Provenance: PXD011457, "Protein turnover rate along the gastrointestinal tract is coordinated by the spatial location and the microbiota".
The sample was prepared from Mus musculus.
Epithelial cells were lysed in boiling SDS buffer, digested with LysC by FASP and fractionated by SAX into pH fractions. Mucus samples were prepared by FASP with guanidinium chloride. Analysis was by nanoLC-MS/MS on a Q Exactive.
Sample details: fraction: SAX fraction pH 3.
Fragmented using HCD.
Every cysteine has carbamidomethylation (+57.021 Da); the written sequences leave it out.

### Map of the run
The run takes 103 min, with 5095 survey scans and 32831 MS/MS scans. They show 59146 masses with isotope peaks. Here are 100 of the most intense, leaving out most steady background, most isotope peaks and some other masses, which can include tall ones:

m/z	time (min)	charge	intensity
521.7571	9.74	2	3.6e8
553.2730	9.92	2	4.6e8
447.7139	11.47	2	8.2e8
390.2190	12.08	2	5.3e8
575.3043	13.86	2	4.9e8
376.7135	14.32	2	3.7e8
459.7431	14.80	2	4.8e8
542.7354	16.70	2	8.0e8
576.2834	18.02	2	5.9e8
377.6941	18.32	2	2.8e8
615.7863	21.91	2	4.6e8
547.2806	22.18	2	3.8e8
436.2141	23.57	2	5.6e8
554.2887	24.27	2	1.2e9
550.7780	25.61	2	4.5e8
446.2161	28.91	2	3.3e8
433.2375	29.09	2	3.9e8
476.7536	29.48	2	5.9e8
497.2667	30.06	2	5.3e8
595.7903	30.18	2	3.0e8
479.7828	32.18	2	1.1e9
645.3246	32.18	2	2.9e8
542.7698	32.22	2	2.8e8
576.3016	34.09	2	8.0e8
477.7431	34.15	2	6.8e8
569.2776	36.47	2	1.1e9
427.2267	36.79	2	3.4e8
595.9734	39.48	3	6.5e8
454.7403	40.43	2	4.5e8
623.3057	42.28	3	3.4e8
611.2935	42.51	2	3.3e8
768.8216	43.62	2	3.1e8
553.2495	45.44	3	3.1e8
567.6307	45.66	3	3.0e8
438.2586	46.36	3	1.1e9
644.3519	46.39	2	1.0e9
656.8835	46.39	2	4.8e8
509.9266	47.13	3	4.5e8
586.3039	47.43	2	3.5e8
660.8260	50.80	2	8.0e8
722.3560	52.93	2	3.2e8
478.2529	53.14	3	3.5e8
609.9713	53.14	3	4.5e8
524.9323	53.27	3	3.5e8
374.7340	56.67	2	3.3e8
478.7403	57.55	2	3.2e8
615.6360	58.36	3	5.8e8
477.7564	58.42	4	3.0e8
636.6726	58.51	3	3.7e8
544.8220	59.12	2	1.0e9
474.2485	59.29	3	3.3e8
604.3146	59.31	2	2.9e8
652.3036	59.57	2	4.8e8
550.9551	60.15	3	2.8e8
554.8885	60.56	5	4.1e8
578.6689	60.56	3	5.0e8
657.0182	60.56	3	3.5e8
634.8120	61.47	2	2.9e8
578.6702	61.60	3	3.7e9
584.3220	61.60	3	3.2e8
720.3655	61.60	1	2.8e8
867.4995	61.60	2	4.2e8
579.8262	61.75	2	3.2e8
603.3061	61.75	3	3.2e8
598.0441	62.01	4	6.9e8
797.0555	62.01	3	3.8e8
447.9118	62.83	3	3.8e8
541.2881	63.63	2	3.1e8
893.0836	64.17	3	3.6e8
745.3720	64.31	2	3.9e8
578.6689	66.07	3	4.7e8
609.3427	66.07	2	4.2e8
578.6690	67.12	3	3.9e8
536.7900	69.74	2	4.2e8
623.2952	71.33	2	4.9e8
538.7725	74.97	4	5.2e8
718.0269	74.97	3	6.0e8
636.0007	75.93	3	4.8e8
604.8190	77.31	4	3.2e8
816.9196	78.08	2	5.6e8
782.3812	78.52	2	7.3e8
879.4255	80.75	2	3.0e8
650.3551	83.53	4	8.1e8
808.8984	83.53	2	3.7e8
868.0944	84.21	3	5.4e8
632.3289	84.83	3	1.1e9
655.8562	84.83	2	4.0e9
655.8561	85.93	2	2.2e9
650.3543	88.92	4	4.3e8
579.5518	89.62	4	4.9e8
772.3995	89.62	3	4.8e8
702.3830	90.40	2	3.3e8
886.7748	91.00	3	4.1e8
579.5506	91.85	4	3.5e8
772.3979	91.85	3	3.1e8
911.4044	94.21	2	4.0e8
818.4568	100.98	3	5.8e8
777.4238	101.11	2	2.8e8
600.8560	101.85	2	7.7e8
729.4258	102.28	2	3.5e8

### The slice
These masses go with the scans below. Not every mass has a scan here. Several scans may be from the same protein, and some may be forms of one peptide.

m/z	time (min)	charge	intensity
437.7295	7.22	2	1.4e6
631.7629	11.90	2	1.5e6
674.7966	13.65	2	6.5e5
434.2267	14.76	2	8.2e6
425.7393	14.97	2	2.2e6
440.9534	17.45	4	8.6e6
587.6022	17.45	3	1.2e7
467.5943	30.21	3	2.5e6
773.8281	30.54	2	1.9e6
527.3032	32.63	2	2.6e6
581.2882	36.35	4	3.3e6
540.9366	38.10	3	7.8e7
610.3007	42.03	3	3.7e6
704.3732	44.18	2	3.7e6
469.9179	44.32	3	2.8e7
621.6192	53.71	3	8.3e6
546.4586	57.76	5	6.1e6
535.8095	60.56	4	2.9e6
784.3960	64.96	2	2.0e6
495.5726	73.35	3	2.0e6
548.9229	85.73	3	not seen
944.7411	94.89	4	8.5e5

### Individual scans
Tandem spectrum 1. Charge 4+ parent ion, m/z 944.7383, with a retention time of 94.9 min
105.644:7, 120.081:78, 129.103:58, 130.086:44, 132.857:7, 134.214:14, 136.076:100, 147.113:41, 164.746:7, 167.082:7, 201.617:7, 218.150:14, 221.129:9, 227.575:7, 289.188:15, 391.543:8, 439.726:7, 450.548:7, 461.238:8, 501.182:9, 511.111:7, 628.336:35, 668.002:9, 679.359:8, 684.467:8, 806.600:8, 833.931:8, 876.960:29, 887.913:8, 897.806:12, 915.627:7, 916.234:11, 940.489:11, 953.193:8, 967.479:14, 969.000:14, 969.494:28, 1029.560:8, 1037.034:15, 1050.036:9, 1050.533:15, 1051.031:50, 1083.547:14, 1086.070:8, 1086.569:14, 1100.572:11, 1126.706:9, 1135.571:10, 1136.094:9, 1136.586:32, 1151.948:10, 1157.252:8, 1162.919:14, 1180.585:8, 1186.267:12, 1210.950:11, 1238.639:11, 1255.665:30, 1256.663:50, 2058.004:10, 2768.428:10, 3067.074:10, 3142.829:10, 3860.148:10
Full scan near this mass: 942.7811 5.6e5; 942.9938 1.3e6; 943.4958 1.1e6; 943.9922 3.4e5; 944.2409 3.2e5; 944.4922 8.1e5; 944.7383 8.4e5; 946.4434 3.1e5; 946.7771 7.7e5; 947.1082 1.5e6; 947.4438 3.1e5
Interpretation: no confident match

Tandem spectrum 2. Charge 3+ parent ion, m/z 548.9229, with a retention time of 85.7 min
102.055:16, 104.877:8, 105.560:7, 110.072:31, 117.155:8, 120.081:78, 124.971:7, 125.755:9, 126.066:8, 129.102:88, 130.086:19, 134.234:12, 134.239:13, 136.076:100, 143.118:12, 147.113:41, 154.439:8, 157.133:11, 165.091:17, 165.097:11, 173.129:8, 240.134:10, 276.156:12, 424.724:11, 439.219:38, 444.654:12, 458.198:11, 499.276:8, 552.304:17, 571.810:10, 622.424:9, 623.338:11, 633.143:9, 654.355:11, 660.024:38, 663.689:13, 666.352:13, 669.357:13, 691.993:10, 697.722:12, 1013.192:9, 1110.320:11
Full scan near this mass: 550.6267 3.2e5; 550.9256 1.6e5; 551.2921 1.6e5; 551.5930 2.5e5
Interpretation: no confident match

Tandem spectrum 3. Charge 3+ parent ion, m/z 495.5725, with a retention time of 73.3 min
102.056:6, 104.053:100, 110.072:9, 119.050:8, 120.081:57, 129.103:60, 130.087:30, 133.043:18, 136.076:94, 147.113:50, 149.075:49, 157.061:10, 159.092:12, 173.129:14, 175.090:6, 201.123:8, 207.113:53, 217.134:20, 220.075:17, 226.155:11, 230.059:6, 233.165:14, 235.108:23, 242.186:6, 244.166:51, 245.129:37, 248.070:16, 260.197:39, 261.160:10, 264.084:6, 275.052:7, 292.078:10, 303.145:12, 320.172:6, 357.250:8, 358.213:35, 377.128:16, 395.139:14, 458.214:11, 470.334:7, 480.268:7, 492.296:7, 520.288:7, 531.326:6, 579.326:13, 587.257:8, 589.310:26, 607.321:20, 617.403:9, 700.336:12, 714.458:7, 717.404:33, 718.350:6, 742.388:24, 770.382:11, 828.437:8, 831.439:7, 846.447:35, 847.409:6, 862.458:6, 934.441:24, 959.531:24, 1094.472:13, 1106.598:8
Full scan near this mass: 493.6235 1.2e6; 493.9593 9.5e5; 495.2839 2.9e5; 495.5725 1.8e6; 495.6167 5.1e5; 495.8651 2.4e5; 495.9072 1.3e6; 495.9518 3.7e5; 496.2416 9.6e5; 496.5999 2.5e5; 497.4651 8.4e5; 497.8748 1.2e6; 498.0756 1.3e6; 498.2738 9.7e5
Interpretation: MCSFLEWRDLK, probability 0.99
From: AP-1 complex subunit sigma-1A (Ap1s1, P61967) (or a close relative)
Fragment assignments: 102.056 [immonium E], 104.053 [immonium M], 120.081 [immonium F], 129.103 [y1-18], 130.087 [y1-17], 133.043 [immonium C(cam)], 147.113 [y1], 159.092 [immonium W], 242.186 [y2-18], 260.197 [y2], 264.084 [a2], 292.078 [b2], 377.128 [int. CSF-18], 395.139 [int. CSF], 458.214 [int. WRD], 480.268 [y7^2], 531.326 [y4], 587.257 [int. EWRD], 717.404 [y5], 828.437 [y6-18], 846.447 [y6], 959.531 [y7], 1106.598 [y8]

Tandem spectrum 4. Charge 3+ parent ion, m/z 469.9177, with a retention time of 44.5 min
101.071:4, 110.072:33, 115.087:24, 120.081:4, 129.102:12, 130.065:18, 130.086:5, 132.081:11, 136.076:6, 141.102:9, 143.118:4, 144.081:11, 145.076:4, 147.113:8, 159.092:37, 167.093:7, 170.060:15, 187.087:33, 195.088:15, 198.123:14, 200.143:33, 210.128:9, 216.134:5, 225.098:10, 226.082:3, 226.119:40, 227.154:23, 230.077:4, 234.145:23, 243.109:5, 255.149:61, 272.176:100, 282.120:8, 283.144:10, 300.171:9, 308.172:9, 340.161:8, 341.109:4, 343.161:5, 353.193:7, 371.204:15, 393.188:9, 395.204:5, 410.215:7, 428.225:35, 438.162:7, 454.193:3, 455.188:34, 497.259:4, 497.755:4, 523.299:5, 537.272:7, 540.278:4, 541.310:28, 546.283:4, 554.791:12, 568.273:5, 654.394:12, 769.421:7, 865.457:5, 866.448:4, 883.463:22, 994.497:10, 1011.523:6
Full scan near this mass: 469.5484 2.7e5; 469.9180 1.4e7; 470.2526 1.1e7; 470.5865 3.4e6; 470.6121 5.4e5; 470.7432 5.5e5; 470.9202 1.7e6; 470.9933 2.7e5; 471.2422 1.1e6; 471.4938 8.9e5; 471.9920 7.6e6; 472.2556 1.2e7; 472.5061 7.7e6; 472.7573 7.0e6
Interpretation: WIPQNDLLGHSK, probability 0.99
From: UDP-glucuronosyltransferase (Ugt2b34, Q8K154)
Fragment assignments: 101.071 [immonium Q], 110.072 [immonium H], 129.102 [y1-18], 130.086 [y1-17], 147.113 [y1], 159.092 [immonium W], 167.093 [int. GH-28], 195.088 [int. GH], 198.123 [int. PQ-28], 216.134 [y2-18], 225.098 [int. HS], 226.119 [int. PQ], 230.077 [int. ND], 234.145 [y2], 243.109 [int. QN], 272.176 [a2], 282.120 [int. GHS], 300.171 [b2], 308.172 [int. LGH], 340.161 [int. PQN], 343.161 [int. NDL], 353.193 [y3-18], 371.204 [y3], 395.204 [int. LGHS], 410.215 [y4-18], 428.225 [y4], 455.188 [int. PQND], 497.259 [y9-18^2], 497.755 [y9-17^2], 523.299 [y5-18], 541.310 [y5], 546.283 [y10-17^2], 554.791 [y10^2], 568.273 [int. PQNDL], 654.394 [y6], 769.421 [y7], 865.457 [y8-18], 883.463 [y8], 994.497 [y9-17], 1011.523 [y9]

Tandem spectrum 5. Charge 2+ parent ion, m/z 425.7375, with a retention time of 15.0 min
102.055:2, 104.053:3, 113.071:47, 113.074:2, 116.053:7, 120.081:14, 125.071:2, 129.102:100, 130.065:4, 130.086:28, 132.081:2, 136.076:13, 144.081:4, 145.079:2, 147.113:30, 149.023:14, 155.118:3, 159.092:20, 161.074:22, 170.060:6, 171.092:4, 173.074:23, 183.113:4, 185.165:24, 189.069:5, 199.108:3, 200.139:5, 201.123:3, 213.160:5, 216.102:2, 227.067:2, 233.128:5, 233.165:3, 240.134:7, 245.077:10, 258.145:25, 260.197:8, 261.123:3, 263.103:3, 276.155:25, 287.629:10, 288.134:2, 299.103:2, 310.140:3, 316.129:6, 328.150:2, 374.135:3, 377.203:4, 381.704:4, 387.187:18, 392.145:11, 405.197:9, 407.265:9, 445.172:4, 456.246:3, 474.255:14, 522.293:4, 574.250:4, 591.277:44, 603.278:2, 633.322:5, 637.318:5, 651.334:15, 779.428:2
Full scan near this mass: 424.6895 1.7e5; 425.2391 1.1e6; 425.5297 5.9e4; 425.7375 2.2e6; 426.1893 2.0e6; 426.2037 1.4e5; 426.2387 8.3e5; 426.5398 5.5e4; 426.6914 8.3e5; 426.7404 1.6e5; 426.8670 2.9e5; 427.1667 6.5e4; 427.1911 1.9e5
Interpretation: AKEDFLK, probability 0.99
From: cAMP-dependent protein kinase catalytic subunit alpha (Prkaca, P05132)
Fragment assignments: 102.055 [immonium E], 120.081 [immonium F], 129.102 [y1-18], 130.086 [y1-17], 147.113 [y1], 183.113 [b2-17], 200.139 [b2], 260.197 [y2], 287.629 [b5-17^2], 374.135 [int. EDF-18], 381.704 [y6-17^2], 392.145 [int. EDF], 407.265 [y3], 522.293 [y4], 574.250 [b5-17], 591.277 [b5], 633.322 [y5-18], 651.334 [y5], 779.428 [y6]

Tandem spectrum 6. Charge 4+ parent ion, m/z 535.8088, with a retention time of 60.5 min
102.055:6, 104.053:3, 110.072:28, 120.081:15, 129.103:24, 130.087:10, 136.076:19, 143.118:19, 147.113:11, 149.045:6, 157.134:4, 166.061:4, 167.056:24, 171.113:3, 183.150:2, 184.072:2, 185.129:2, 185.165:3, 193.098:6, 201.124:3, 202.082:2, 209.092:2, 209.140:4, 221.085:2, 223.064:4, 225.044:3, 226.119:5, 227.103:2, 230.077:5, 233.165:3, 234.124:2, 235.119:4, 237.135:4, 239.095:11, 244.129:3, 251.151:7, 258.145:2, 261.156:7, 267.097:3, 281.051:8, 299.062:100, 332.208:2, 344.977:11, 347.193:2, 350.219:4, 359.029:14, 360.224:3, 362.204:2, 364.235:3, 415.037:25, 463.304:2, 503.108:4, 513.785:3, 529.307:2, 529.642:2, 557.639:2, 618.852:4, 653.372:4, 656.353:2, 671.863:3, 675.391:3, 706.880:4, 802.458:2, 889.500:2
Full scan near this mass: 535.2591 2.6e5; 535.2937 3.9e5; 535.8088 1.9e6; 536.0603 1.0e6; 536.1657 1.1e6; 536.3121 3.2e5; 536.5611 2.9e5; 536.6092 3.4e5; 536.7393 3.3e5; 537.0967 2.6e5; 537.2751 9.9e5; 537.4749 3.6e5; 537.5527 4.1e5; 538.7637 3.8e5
Interpretation: NDVILHVLPLHHVHGVVNK, probability 0.99
From: Malonate--CoA ligase ACSF3, mitochondrial (Acsf3, Q3URE1)
Fragment assignments: 110.072 [immonium H], 129.103 [y1-18], 130.087 [y1-17], 147.113 [y1], 202.082 [a2], 230.077 [b2], 244.129 [y2-17], 261.156 [y2], 360.224 [y3], 513.785 [y9^2], 529.307 [y14^3], 529.642 [y14^3 iso1], 618.852 [y11^2], 653.372 [y6], 675.391 [y12^2], 889.500 [y8]

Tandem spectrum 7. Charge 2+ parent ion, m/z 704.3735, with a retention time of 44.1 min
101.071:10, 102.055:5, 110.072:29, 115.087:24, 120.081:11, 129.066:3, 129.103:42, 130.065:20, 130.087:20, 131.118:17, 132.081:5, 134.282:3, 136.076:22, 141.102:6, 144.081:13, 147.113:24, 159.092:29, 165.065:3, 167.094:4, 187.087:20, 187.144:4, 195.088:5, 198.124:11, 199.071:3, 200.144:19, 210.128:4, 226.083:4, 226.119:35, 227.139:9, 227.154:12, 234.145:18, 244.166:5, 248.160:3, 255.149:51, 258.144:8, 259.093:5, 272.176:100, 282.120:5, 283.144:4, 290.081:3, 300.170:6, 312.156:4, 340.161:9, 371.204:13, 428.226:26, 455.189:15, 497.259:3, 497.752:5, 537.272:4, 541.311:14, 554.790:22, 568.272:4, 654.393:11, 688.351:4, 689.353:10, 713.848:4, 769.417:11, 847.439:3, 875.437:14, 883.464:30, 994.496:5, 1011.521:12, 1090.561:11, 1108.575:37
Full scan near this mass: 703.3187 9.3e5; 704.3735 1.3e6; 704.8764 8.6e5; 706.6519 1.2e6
The same neutral mass as scan 4, in a different charge state and at about the same time. Shared peaks include that scan's y3, y4, y5, y6, y7, y8, y9 and y10^2.
Interpretation: WIPQNDLLGHSK, probability 0.99
From: UDP-glucuronosyltransferase (Ugt2b34, Q8K154)
Fragment assignments: 101.071 [immonium Q], 110.072 [immonium H], 129.103 [y1-18], 130.087 [y1-17], 147.113 [y1], 159.092 [immonium W], 167.094 [int. GH-28], 195.088 [int. GH], 198.124 [int. PQ-28], 226.119 [int. PQ], 234.145 [y2], 272.176 [a2], 282.120 [int. GHS], 300.170 [b2], 340.161 [int. PQN], 371.204 [y3], 428.226 [y4], 455.189 [int. PQND], 497.259 [y9-18^2], 497.752 [y9-17^2], 541.311 [y5], 554.790 [y10^2], 568.272 [int. PQNDL], 654.393 [y6], 769.417 [y7], 883.464 [y8], 994.496 [y9-17], 1011.521 [y9], 1090.561 [y10-18], 1108.575 [y10]

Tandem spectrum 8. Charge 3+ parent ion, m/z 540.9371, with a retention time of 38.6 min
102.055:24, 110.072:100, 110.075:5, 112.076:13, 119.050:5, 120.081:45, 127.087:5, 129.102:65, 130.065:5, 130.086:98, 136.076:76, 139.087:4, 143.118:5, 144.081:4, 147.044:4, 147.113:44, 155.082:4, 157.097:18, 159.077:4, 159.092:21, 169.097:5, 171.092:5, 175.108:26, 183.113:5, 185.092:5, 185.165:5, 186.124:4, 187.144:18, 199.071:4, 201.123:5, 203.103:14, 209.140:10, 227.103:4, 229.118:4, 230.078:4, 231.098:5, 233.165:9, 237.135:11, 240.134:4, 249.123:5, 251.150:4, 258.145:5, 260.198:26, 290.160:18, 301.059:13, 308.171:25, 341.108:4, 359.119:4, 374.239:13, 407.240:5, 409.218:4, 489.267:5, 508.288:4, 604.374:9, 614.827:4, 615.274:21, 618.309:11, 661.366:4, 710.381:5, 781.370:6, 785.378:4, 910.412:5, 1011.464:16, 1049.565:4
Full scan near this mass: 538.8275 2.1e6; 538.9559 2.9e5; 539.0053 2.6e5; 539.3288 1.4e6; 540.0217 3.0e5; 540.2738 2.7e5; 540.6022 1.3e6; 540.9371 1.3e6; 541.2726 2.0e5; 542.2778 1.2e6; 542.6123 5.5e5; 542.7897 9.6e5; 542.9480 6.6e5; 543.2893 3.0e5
Interpretation: no peptide assigned
Several fragments fit a peptide of similar m/z: TTGLHVTEYEDNLK (3+, m/z 540.60): 147.113 [y1], 203.103 [b2], 260.198 [y2], 374.239 [y3], 489.267 [y4], 618.309 [y5], 710.381 [b7], 781.370 [y6], 910.412 [y7], 1011.464 [y8]

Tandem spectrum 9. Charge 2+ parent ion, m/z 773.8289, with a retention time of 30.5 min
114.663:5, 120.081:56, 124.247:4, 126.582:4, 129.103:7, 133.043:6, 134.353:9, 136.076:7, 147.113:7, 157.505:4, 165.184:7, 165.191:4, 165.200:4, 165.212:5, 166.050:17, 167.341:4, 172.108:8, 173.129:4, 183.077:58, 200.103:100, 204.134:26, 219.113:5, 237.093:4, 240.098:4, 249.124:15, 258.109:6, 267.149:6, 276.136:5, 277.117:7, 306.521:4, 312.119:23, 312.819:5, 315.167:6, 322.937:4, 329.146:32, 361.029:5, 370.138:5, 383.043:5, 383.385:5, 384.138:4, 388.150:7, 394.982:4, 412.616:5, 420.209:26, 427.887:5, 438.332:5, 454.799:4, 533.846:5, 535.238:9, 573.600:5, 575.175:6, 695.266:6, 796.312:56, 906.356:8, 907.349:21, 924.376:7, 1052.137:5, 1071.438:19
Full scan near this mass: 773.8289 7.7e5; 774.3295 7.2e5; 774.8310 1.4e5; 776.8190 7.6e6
Interpretation: AQEFFQTCDSEGK, probability 0.99
From: EF-hand calcium-binding domain-containing protein 4B (Cracr2a, Q3UP38)
Fragment assignments: 120.081 [immonium F], 129.103 [y1-18], 133.043 [immonium C(cam)], 147.113 [y1], 172.108 [a2], 183.077 [b2-17], 200.103 [b2], 204.134 [y2], 240.098 [int. QE-18], 249.124 [int. EF-28], 258.109 [int. QE], 276.136 [int. FQ], 277.117 [int. EF], 312.119 [b3-17], 315.167 [y3-18], 329.146 [b3], 420.209 [y4], 535.238 [y5], 695.266 [y6], 796.312 [y7], 906.356 [y8-18], 907.349 [y8-17], 924.376 [y8], 1071.438 [y9]

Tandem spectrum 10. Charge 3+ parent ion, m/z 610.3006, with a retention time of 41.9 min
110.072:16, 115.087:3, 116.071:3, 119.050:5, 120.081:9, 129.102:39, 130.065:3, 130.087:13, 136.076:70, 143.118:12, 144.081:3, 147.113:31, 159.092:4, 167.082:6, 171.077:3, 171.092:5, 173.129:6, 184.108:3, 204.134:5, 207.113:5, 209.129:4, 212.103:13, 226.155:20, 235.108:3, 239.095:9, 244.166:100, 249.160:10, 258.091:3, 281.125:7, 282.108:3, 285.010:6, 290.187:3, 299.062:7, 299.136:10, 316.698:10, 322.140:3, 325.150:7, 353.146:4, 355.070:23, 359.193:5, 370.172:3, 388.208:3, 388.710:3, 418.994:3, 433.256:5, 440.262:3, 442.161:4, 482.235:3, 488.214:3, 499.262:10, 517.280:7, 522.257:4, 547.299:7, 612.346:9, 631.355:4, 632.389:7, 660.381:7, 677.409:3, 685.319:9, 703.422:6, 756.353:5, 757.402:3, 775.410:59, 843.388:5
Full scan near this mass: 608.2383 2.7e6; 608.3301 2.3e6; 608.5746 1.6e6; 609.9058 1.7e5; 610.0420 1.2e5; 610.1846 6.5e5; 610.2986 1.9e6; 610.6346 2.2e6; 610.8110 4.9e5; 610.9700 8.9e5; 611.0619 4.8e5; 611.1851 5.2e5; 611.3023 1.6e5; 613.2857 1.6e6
Interpretation: YLRNLDPNSAYYDPK, probability 0.99
From: Pre-mRNA-splicing factor SLU7 (Slu7, Q8BHJ9)
Fragment assignments: 129.102 [y1-18], 130.087 [y1-17], 136.076 [immonium Y], 147.113 [y1], 171.092 [y3-18^2], 184.108 [int. PN-28], 207.113 [int. AY-28], 212.103 [int. PN], 226.155 [y2-18], 235.108 [int. AY], 244.166 [y2], 249.160 [a2], 281.125 [int. PNS-18], 299.136 [int. PNS], 322.140 [int. SAY], 359.193 [y3], 370.172 [y6-17^2], 388.208 [b6^2], 433.256 [b3], 442.161 [int. YYD], 499.262 [int. RNLD], 522.257 [y4], 547.299 [b4], 632.389 [a5], 660.381 [b5], 685.319 [y5], 756.353 [y6], 757.402 [b6-18], 775.410 [b6], 843.388 [y7]

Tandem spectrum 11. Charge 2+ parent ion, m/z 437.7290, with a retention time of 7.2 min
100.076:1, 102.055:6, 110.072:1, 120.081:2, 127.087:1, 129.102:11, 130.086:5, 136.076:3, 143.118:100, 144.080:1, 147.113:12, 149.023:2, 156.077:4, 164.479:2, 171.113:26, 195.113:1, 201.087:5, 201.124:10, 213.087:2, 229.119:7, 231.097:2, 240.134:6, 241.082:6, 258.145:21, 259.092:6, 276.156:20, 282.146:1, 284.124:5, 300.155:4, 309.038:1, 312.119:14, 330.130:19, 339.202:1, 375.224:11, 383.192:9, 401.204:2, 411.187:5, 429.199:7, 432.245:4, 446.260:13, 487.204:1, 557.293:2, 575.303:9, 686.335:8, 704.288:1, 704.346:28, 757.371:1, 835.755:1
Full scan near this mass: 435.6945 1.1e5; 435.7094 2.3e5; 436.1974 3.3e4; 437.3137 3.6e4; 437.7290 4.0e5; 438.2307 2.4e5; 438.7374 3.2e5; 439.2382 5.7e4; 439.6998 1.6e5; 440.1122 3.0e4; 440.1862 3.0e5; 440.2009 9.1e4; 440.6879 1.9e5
Interpretation: AVEEAVEK, probability 0.99
From: Conserved oligomeric Golgi complex subunit 8 (Cog8, Q9JJA2)
Fragment assignments: 102.055 [immonium E], 129.102 [y1-18], 130.086 [y1-17], 143.118 [a2], 147.113 [y1], 171.113 [b2], 201.087 [int. EA], 201.124 [int. VE-28], 229.119 [int. VE], 231.097 [int. EE-28], 241.082 [int. EE-18], 258.145 [y2-18], 259.092 [int. EE], 276.156 [y2], 282.146 [b3-18], 300.155 [b3], 312.119 [int. EEA-18], 330.130 [int. EEA], 375.224 [y3], 401.204 [a4], 411.187 [b4-18], 429.199 [b4], 446.260 [y4], 557.293 [y5-18], 575.303 [y5], 686.335 [y6-18], 704.346 [y6]

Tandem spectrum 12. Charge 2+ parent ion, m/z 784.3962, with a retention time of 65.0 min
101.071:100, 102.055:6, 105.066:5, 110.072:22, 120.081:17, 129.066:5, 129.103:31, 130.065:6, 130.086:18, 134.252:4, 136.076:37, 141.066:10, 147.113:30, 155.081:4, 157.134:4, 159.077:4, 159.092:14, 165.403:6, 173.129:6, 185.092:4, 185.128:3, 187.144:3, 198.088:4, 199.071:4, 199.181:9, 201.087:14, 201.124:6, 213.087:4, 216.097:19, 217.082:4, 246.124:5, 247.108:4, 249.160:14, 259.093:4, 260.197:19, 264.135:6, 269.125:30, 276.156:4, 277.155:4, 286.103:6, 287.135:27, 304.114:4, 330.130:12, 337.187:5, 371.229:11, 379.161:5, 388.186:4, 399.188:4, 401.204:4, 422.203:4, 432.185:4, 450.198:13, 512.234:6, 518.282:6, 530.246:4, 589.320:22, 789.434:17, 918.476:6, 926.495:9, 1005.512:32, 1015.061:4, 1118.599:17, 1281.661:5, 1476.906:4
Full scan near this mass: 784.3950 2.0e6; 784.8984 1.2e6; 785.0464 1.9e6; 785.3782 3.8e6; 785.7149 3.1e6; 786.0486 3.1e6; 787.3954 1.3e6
Interpretation: ASQYLSESIAEEIK, probability 0.99
From: Ankyrin repeat domain-containing protein SOWAHC (Sowahc, Q8C0J6)
Fragment assignments: 101.071 [immonium Q], 102.055 [immonium E], 129.103 [y1-18], 130.086 [y1-17], 136.076 [immonium Y], 141.066 [b2-18], 147.113 [y1], 157.134 [int. IA-28], 159.077 [b2], 173.129 [int. LS-28], 185.128 [int. IA], 198.088 [int. SQ-18], 199.071 [int. SE-18], 201.087 [int. AE], 201.124 [int. LS], 216.097 [int. SQ], 217.082 [int. SE], 249.160 [int. YL-28], 259.093 [int. EE], 260.197 [y2], 269.125 [b3-18], 277.155 [int. YL], 286.103 [int. SES-18], 287.135 [b3], 304.114 [int. SES], 330.130 [int. AEE], 371.229 [y3-18], 379.161 [int. SQY], 401.204 [int. ESIA], 422.203 [a4], 432.185 [b4-18], 450.198 [b4], 518.282 [y4], 589.320 [y5], 789.434 [y7], 918.476 [y8], 1005.512 [y9], 1118.599 [y10], 1281.661 [y11]

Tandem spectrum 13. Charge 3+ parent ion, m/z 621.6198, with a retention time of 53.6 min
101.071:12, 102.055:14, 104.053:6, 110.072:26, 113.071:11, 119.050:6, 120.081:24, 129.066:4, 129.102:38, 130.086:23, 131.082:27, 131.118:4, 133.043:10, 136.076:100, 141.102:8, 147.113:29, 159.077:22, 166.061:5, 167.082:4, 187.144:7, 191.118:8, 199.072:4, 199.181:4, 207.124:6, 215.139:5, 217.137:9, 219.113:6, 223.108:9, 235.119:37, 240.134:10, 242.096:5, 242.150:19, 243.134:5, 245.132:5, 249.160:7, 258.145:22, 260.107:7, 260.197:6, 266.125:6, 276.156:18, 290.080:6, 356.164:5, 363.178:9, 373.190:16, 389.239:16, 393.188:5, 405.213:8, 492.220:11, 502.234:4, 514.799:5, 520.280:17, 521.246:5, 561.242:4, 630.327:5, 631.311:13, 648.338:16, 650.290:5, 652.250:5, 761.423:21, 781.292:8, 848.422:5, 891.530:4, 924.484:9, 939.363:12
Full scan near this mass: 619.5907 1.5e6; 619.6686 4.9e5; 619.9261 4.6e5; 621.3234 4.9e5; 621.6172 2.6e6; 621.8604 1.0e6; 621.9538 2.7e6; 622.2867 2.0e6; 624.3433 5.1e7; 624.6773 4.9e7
Interpretation: no reliable match

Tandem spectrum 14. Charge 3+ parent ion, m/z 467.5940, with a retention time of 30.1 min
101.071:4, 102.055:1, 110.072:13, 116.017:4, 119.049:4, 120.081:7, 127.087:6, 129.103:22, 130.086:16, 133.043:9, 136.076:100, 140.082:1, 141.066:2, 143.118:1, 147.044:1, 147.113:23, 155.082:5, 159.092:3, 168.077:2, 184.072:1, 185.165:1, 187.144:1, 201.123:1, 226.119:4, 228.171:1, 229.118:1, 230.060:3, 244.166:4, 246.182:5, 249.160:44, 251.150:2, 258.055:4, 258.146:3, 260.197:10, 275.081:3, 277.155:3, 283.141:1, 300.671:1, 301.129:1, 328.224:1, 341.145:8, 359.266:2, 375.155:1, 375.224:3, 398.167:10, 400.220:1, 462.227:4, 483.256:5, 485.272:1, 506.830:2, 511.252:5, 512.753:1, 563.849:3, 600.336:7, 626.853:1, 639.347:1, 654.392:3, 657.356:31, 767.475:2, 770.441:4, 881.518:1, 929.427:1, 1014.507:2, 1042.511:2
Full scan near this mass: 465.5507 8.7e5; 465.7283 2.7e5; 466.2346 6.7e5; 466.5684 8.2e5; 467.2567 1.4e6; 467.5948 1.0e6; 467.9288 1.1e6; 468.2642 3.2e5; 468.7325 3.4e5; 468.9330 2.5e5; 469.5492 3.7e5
Interpretation: CNNPRSVTLLVK, probability 0.99
From: T-complex protein 1 subunit zeta (Cct6a, P80317)
Fragment assignments: 129.103 [y1-18], 130.086 [y1-17], 133.043 [a1], 147.113 [y1], 228.171 [y2-18], 246.182 [y2], 258.055 [b2-17], 275.081 [b2], 328.224 [y6-17^2], 359.266 [y3], 506.830 [y9^2], 512.753 [b9-18^2], 563.849 [y10^2], 929.427 [b8], 1042.511 [b9]
Further peaks fit a co-eluting peptide: YLGPQDLK (2+, m/z 467.26): 260.197 [y2], 277.155 [b2], 375.224 [y3], 600.336 [y5], 657.356 [y6], 770.441 [y7]

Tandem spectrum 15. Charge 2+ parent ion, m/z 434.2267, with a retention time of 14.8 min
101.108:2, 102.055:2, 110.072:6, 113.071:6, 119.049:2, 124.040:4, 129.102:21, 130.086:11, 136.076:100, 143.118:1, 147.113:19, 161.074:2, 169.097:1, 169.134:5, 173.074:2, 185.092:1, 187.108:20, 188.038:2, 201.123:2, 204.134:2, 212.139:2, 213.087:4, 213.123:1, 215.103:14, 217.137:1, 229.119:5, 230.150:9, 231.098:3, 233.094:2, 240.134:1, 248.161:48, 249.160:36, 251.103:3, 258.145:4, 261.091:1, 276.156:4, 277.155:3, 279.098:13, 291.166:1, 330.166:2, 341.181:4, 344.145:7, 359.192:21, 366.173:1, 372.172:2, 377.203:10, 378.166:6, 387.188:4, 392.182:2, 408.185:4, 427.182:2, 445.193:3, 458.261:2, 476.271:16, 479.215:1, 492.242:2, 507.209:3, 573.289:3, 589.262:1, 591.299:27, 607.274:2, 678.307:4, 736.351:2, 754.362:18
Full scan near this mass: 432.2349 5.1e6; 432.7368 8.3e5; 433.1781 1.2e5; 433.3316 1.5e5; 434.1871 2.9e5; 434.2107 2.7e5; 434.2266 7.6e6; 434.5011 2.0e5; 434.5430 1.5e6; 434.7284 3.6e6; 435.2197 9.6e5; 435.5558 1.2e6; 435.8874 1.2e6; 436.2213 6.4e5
Interpretation: LYDVETK, probability 0.99
From: SCY1-like protein 2 (Scyl2, Q8CFE4)
Fragment assignments: 101.108 [immonium K], 102.055 [immonium E], 129.102 [y1-18], 130.086 [y1-17], 136.076 [immonium Y], 147.113 [y1], 187.108 [int. DV-28], 201.123 [int. VE-28], 213.087 [int. ET-18], 215.103 [int. DV], 229.119 [int. VE], 230.150 [y2-18], 231.098 [int. ET], 248.161 [y2], 249.160 [a2], 251.103 [int. YD-28], 277.155 [b2], 279.098 [int. YD], 330.166 [int. VET], 344.145 [int. DVE], 359.192 [y3-18], 377.203 [y3], 378.166 [int. YDV], 392.182 [b3], 445.193 [int. DVET], 458.261 [y4-18], 476.271 [y4], 507.209 [int. YDVE], 573.289 [y5-18], 591.299 [y5], 736.351 [y6-18], 754.362 [y6]

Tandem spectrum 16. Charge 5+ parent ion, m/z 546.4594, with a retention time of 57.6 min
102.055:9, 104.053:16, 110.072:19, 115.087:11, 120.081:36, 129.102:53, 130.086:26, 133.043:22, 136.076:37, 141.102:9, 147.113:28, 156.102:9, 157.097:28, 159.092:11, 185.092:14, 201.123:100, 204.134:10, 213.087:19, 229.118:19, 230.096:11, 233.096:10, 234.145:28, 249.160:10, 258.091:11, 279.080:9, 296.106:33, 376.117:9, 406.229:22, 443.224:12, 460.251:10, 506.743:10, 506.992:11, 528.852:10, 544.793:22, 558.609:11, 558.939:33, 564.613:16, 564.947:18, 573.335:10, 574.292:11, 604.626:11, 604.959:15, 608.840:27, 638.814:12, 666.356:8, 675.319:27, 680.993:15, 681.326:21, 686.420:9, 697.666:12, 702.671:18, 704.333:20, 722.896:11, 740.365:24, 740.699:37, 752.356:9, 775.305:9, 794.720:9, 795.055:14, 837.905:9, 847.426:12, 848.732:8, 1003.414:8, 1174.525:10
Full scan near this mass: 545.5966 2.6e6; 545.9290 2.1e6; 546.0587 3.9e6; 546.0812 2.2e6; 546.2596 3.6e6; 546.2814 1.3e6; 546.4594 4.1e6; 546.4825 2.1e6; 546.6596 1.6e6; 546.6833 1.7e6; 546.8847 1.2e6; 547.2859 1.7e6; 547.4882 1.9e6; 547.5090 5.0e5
Interpretation: no peptide assigned

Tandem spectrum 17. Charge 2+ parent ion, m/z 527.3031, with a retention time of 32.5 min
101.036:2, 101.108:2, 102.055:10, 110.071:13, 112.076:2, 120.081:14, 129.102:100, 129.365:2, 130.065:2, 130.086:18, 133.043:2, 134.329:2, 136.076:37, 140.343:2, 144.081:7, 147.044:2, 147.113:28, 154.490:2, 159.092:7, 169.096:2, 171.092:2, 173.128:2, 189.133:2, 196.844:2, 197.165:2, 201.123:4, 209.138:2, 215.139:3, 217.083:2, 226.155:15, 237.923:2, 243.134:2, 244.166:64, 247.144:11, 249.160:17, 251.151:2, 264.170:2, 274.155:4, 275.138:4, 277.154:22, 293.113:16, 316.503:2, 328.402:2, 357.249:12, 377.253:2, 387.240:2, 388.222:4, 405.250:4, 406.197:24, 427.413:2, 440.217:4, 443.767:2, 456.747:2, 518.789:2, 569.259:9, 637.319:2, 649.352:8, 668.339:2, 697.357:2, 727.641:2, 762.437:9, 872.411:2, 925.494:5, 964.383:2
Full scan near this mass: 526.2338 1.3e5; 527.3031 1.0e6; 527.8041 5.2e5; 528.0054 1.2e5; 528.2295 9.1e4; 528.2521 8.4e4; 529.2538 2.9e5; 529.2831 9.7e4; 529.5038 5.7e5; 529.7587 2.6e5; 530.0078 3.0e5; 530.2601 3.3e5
Interpretation: KYIYELPK, probability 0.99
From: UDP-glucuronosyltransferase (Ugt2b34, Q8K154)
Fragment assignments: 101.108 [a1], 102.055 [immonium E], 129.102 [y1-18], 130.086 [y1-17], 136.076 [immonium Y], 147.113 [y1], 226.155 [y2-18], 244.166 [y2], 264.170 [a2], 274.155 [b2-18], 275.138 [b2-17], 357.249 [y3], 377.253 [a3], 387.240 [b3-18], 388.222 [b3-17], 405.250 [b3], 406.197 [int. IYE], 440.217 [int. YIY], 518.789 [parent-17^2], 569.259 [int. YIYE], 649.352 [y5], 697.357 [b5], 762.437 [y6], 925.494 [y7]

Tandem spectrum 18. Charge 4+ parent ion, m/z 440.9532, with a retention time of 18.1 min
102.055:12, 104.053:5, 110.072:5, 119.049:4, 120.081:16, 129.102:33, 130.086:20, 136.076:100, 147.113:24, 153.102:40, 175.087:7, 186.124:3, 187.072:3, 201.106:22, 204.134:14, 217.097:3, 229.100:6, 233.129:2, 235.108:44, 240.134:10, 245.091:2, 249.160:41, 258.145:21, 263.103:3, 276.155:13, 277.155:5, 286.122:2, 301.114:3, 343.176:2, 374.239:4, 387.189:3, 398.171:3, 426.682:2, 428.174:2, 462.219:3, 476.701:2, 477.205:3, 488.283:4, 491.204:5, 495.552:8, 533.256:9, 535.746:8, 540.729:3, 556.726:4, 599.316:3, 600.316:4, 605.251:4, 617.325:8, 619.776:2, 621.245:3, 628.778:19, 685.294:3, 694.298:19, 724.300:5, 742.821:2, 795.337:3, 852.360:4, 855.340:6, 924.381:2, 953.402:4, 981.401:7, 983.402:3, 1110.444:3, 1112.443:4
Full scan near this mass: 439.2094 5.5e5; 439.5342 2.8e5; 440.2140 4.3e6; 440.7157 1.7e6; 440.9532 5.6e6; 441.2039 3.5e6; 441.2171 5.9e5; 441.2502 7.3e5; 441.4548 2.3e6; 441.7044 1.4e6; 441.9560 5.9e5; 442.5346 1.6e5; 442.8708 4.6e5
Interpretation: IYPMGEHREDAGEEK, probability 0.99
From: Secretogranin-1 (Chgb, P16014)
Fragment assignments: 102.055 [immonium E], 104.053 [immonium M], 110.072 [immonium H], 129.102 [y1-18], 130.086 [y1-17], 136.076 [immonium Y], 147.113 [y1], 187.072 [int. GE], 201.106 [int. PM-28], 229.100 [int. PM], 249.160 [a2], 258.145 [y2-18], 276.155 [y2], 277.155 [b2], 286.122 [int. PMG], 387.189 [y3-18], 462.219 [y4], 495.552 [y13^3], 533.256 [y5], 535.746 [y9^2], 619.776 [y11-18^2], 628.778 [y11^2], 685.294 [y12-18^2], 694.298 [y12^2], 742.821 [y13^2]

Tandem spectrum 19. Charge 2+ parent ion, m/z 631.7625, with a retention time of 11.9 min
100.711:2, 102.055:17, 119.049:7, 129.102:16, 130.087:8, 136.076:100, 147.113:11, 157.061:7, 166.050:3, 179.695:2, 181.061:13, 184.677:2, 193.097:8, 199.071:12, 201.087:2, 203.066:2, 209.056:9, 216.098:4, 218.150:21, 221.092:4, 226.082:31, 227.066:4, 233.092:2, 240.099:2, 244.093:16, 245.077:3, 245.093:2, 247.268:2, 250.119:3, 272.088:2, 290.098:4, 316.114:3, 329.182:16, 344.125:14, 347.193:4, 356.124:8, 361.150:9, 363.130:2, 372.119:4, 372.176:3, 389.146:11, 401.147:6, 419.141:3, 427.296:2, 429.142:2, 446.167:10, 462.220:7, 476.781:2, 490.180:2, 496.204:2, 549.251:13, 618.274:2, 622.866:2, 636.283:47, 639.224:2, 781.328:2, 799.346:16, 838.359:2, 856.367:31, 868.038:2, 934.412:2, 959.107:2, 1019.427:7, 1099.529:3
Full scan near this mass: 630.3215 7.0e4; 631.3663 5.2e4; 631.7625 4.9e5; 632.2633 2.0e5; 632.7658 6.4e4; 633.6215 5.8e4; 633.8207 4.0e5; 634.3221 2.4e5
Interpretation: ENYGYSSDEAK, probability 0.99
From: Immunoglobulin superfamily member 5 (Igsf5, Q7TSN7)
Fragment assignments: 102.055 [a1], 129.102 [y1-18], 130.087 [y1-17], 136.076 [immonium Y], 147.113 [y1], 193.097 [int. YG-28], 201.087 [int. EA], 203.066 [int. SD], 216.098 [a2], 218.150 [y2], 221.092 [int. YG], 226.082 [b2-18], 227.066 [b2-17], 244.093 [b2], 245.077 [int. DE], 272.088 [int. SSD-18], 290.098 [int. SSD], 316.114 [int. DEA], 329.182 [y3-18], 347.193 [y3], 389.146 [b3-18], 419.141 [int. SSDE], 446.167 [b4-18], 462.220 [y4], 549.251 [y5], 618.274 [y6-18], 636.283 [y6], 799.346 [y7], 838.359 [y8-18], 856.367 [y8], 1019.427 [y9]

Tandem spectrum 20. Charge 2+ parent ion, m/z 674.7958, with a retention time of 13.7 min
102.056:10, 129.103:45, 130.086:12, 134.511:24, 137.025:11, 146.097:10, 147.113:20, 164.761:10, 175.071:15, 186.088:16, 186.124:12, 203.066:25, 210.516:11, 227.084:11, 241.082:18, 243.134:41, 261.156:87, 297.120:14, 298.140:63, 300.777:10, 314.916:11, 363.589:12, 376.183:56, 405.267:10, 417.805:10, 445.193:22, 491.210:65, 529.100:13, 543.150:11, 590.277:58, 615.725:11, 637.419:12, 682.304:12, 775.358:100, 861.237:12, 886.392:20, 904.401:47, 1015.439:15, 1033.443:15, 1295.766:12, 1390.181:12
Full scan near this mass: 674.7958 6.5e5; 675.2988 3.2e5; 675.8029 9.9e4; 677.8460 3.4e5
Interpretation: DSLEEGQVDDGGK, probability 0.99
From: Transmembrane and coiled-coil domains protein 1 (Tmcc1, Q69ZZ6)
Fragment assignments: 102.056 [immonium E], 129.103 [y1-18], 130.086 [y1-17], 147.113 [y1], 175.071 [a2], 186.088 [int. GQ], 186.124 [y2-18], 203.066 [b2], 243.134 [int. LE], 261.156 [y3], 298.140 [b3-18], 376.183 [y4], 445.193 [b4], 491.210 [y5], 590.277 [y6], 775.358 [y8], 886.392 [y9-18], 904.401 [y9], 1015.439 [y10-18], 1033.443 [y10]

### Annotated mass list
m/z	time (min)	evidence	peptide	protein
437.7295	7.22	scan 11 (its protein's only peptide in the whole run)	AVEEAVEK	Cog8 (rests on one peptide)
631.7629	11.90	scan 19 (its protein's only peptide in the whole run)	ENYGYSSDEAK	Igsf5 (rests on one peptide)
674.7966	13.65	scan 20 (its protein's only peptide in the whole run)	DSLEEGQVDDGGK	Tmcc1 (rests on one peptide)
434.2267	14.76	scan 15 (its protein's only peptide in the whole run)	LYDVETK	Scyl2 (rests on one peptide)
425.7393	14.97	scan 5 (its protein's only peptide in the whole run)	AKEDFLK	Prkaca (rests on one peptide)
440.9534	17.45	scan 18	IYPMGEHREDAGEEK	Chgb
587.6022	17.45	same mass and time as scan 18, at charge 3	IYPMGEHREDAGEEK	Chgb
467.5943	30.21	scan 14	CNNPRSVTLLVK	Cct6a
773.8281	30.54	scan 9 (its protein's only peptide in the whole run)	AQEFFQTCDSEGK	Cracr2a (rests on one peptide)
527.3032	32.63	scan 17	KYIYELPK	Ugt2b34
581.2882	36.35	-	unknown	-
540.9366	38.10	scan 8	unknown	-
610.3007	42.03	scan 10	YLRNLDPNSAYYDPK	Slu7
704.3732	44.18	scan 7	WIPQNDLLGHSK	Ugt2b34
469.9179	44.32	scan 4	WIPQNDLLGHSK	Ugt2b34
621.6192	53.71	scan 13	unknown	-
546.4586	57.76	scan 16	unknown	-
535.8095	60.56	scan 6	NDVILHVLPLHHVHGVVNK	Acsf3
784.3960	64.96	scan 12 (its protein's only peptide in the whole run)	ASQYLSESIAEEIK	Sowahc (rests on one peptide)
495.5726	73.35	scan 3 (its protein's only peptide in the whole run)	MCSFLEWRDLK	Ap1s1 (or a close relative) (rests on one peptide)
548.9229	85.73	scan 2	unknown	-
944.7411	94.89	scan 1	unknown	-

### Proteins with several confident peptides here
- Scans 4, 7 and 17: 2 peptides of UDP-glucuronosyltransferase (Ugt2b34, Q8K154). These scans cover residues 98-105 and 359-370 of its 532 residues.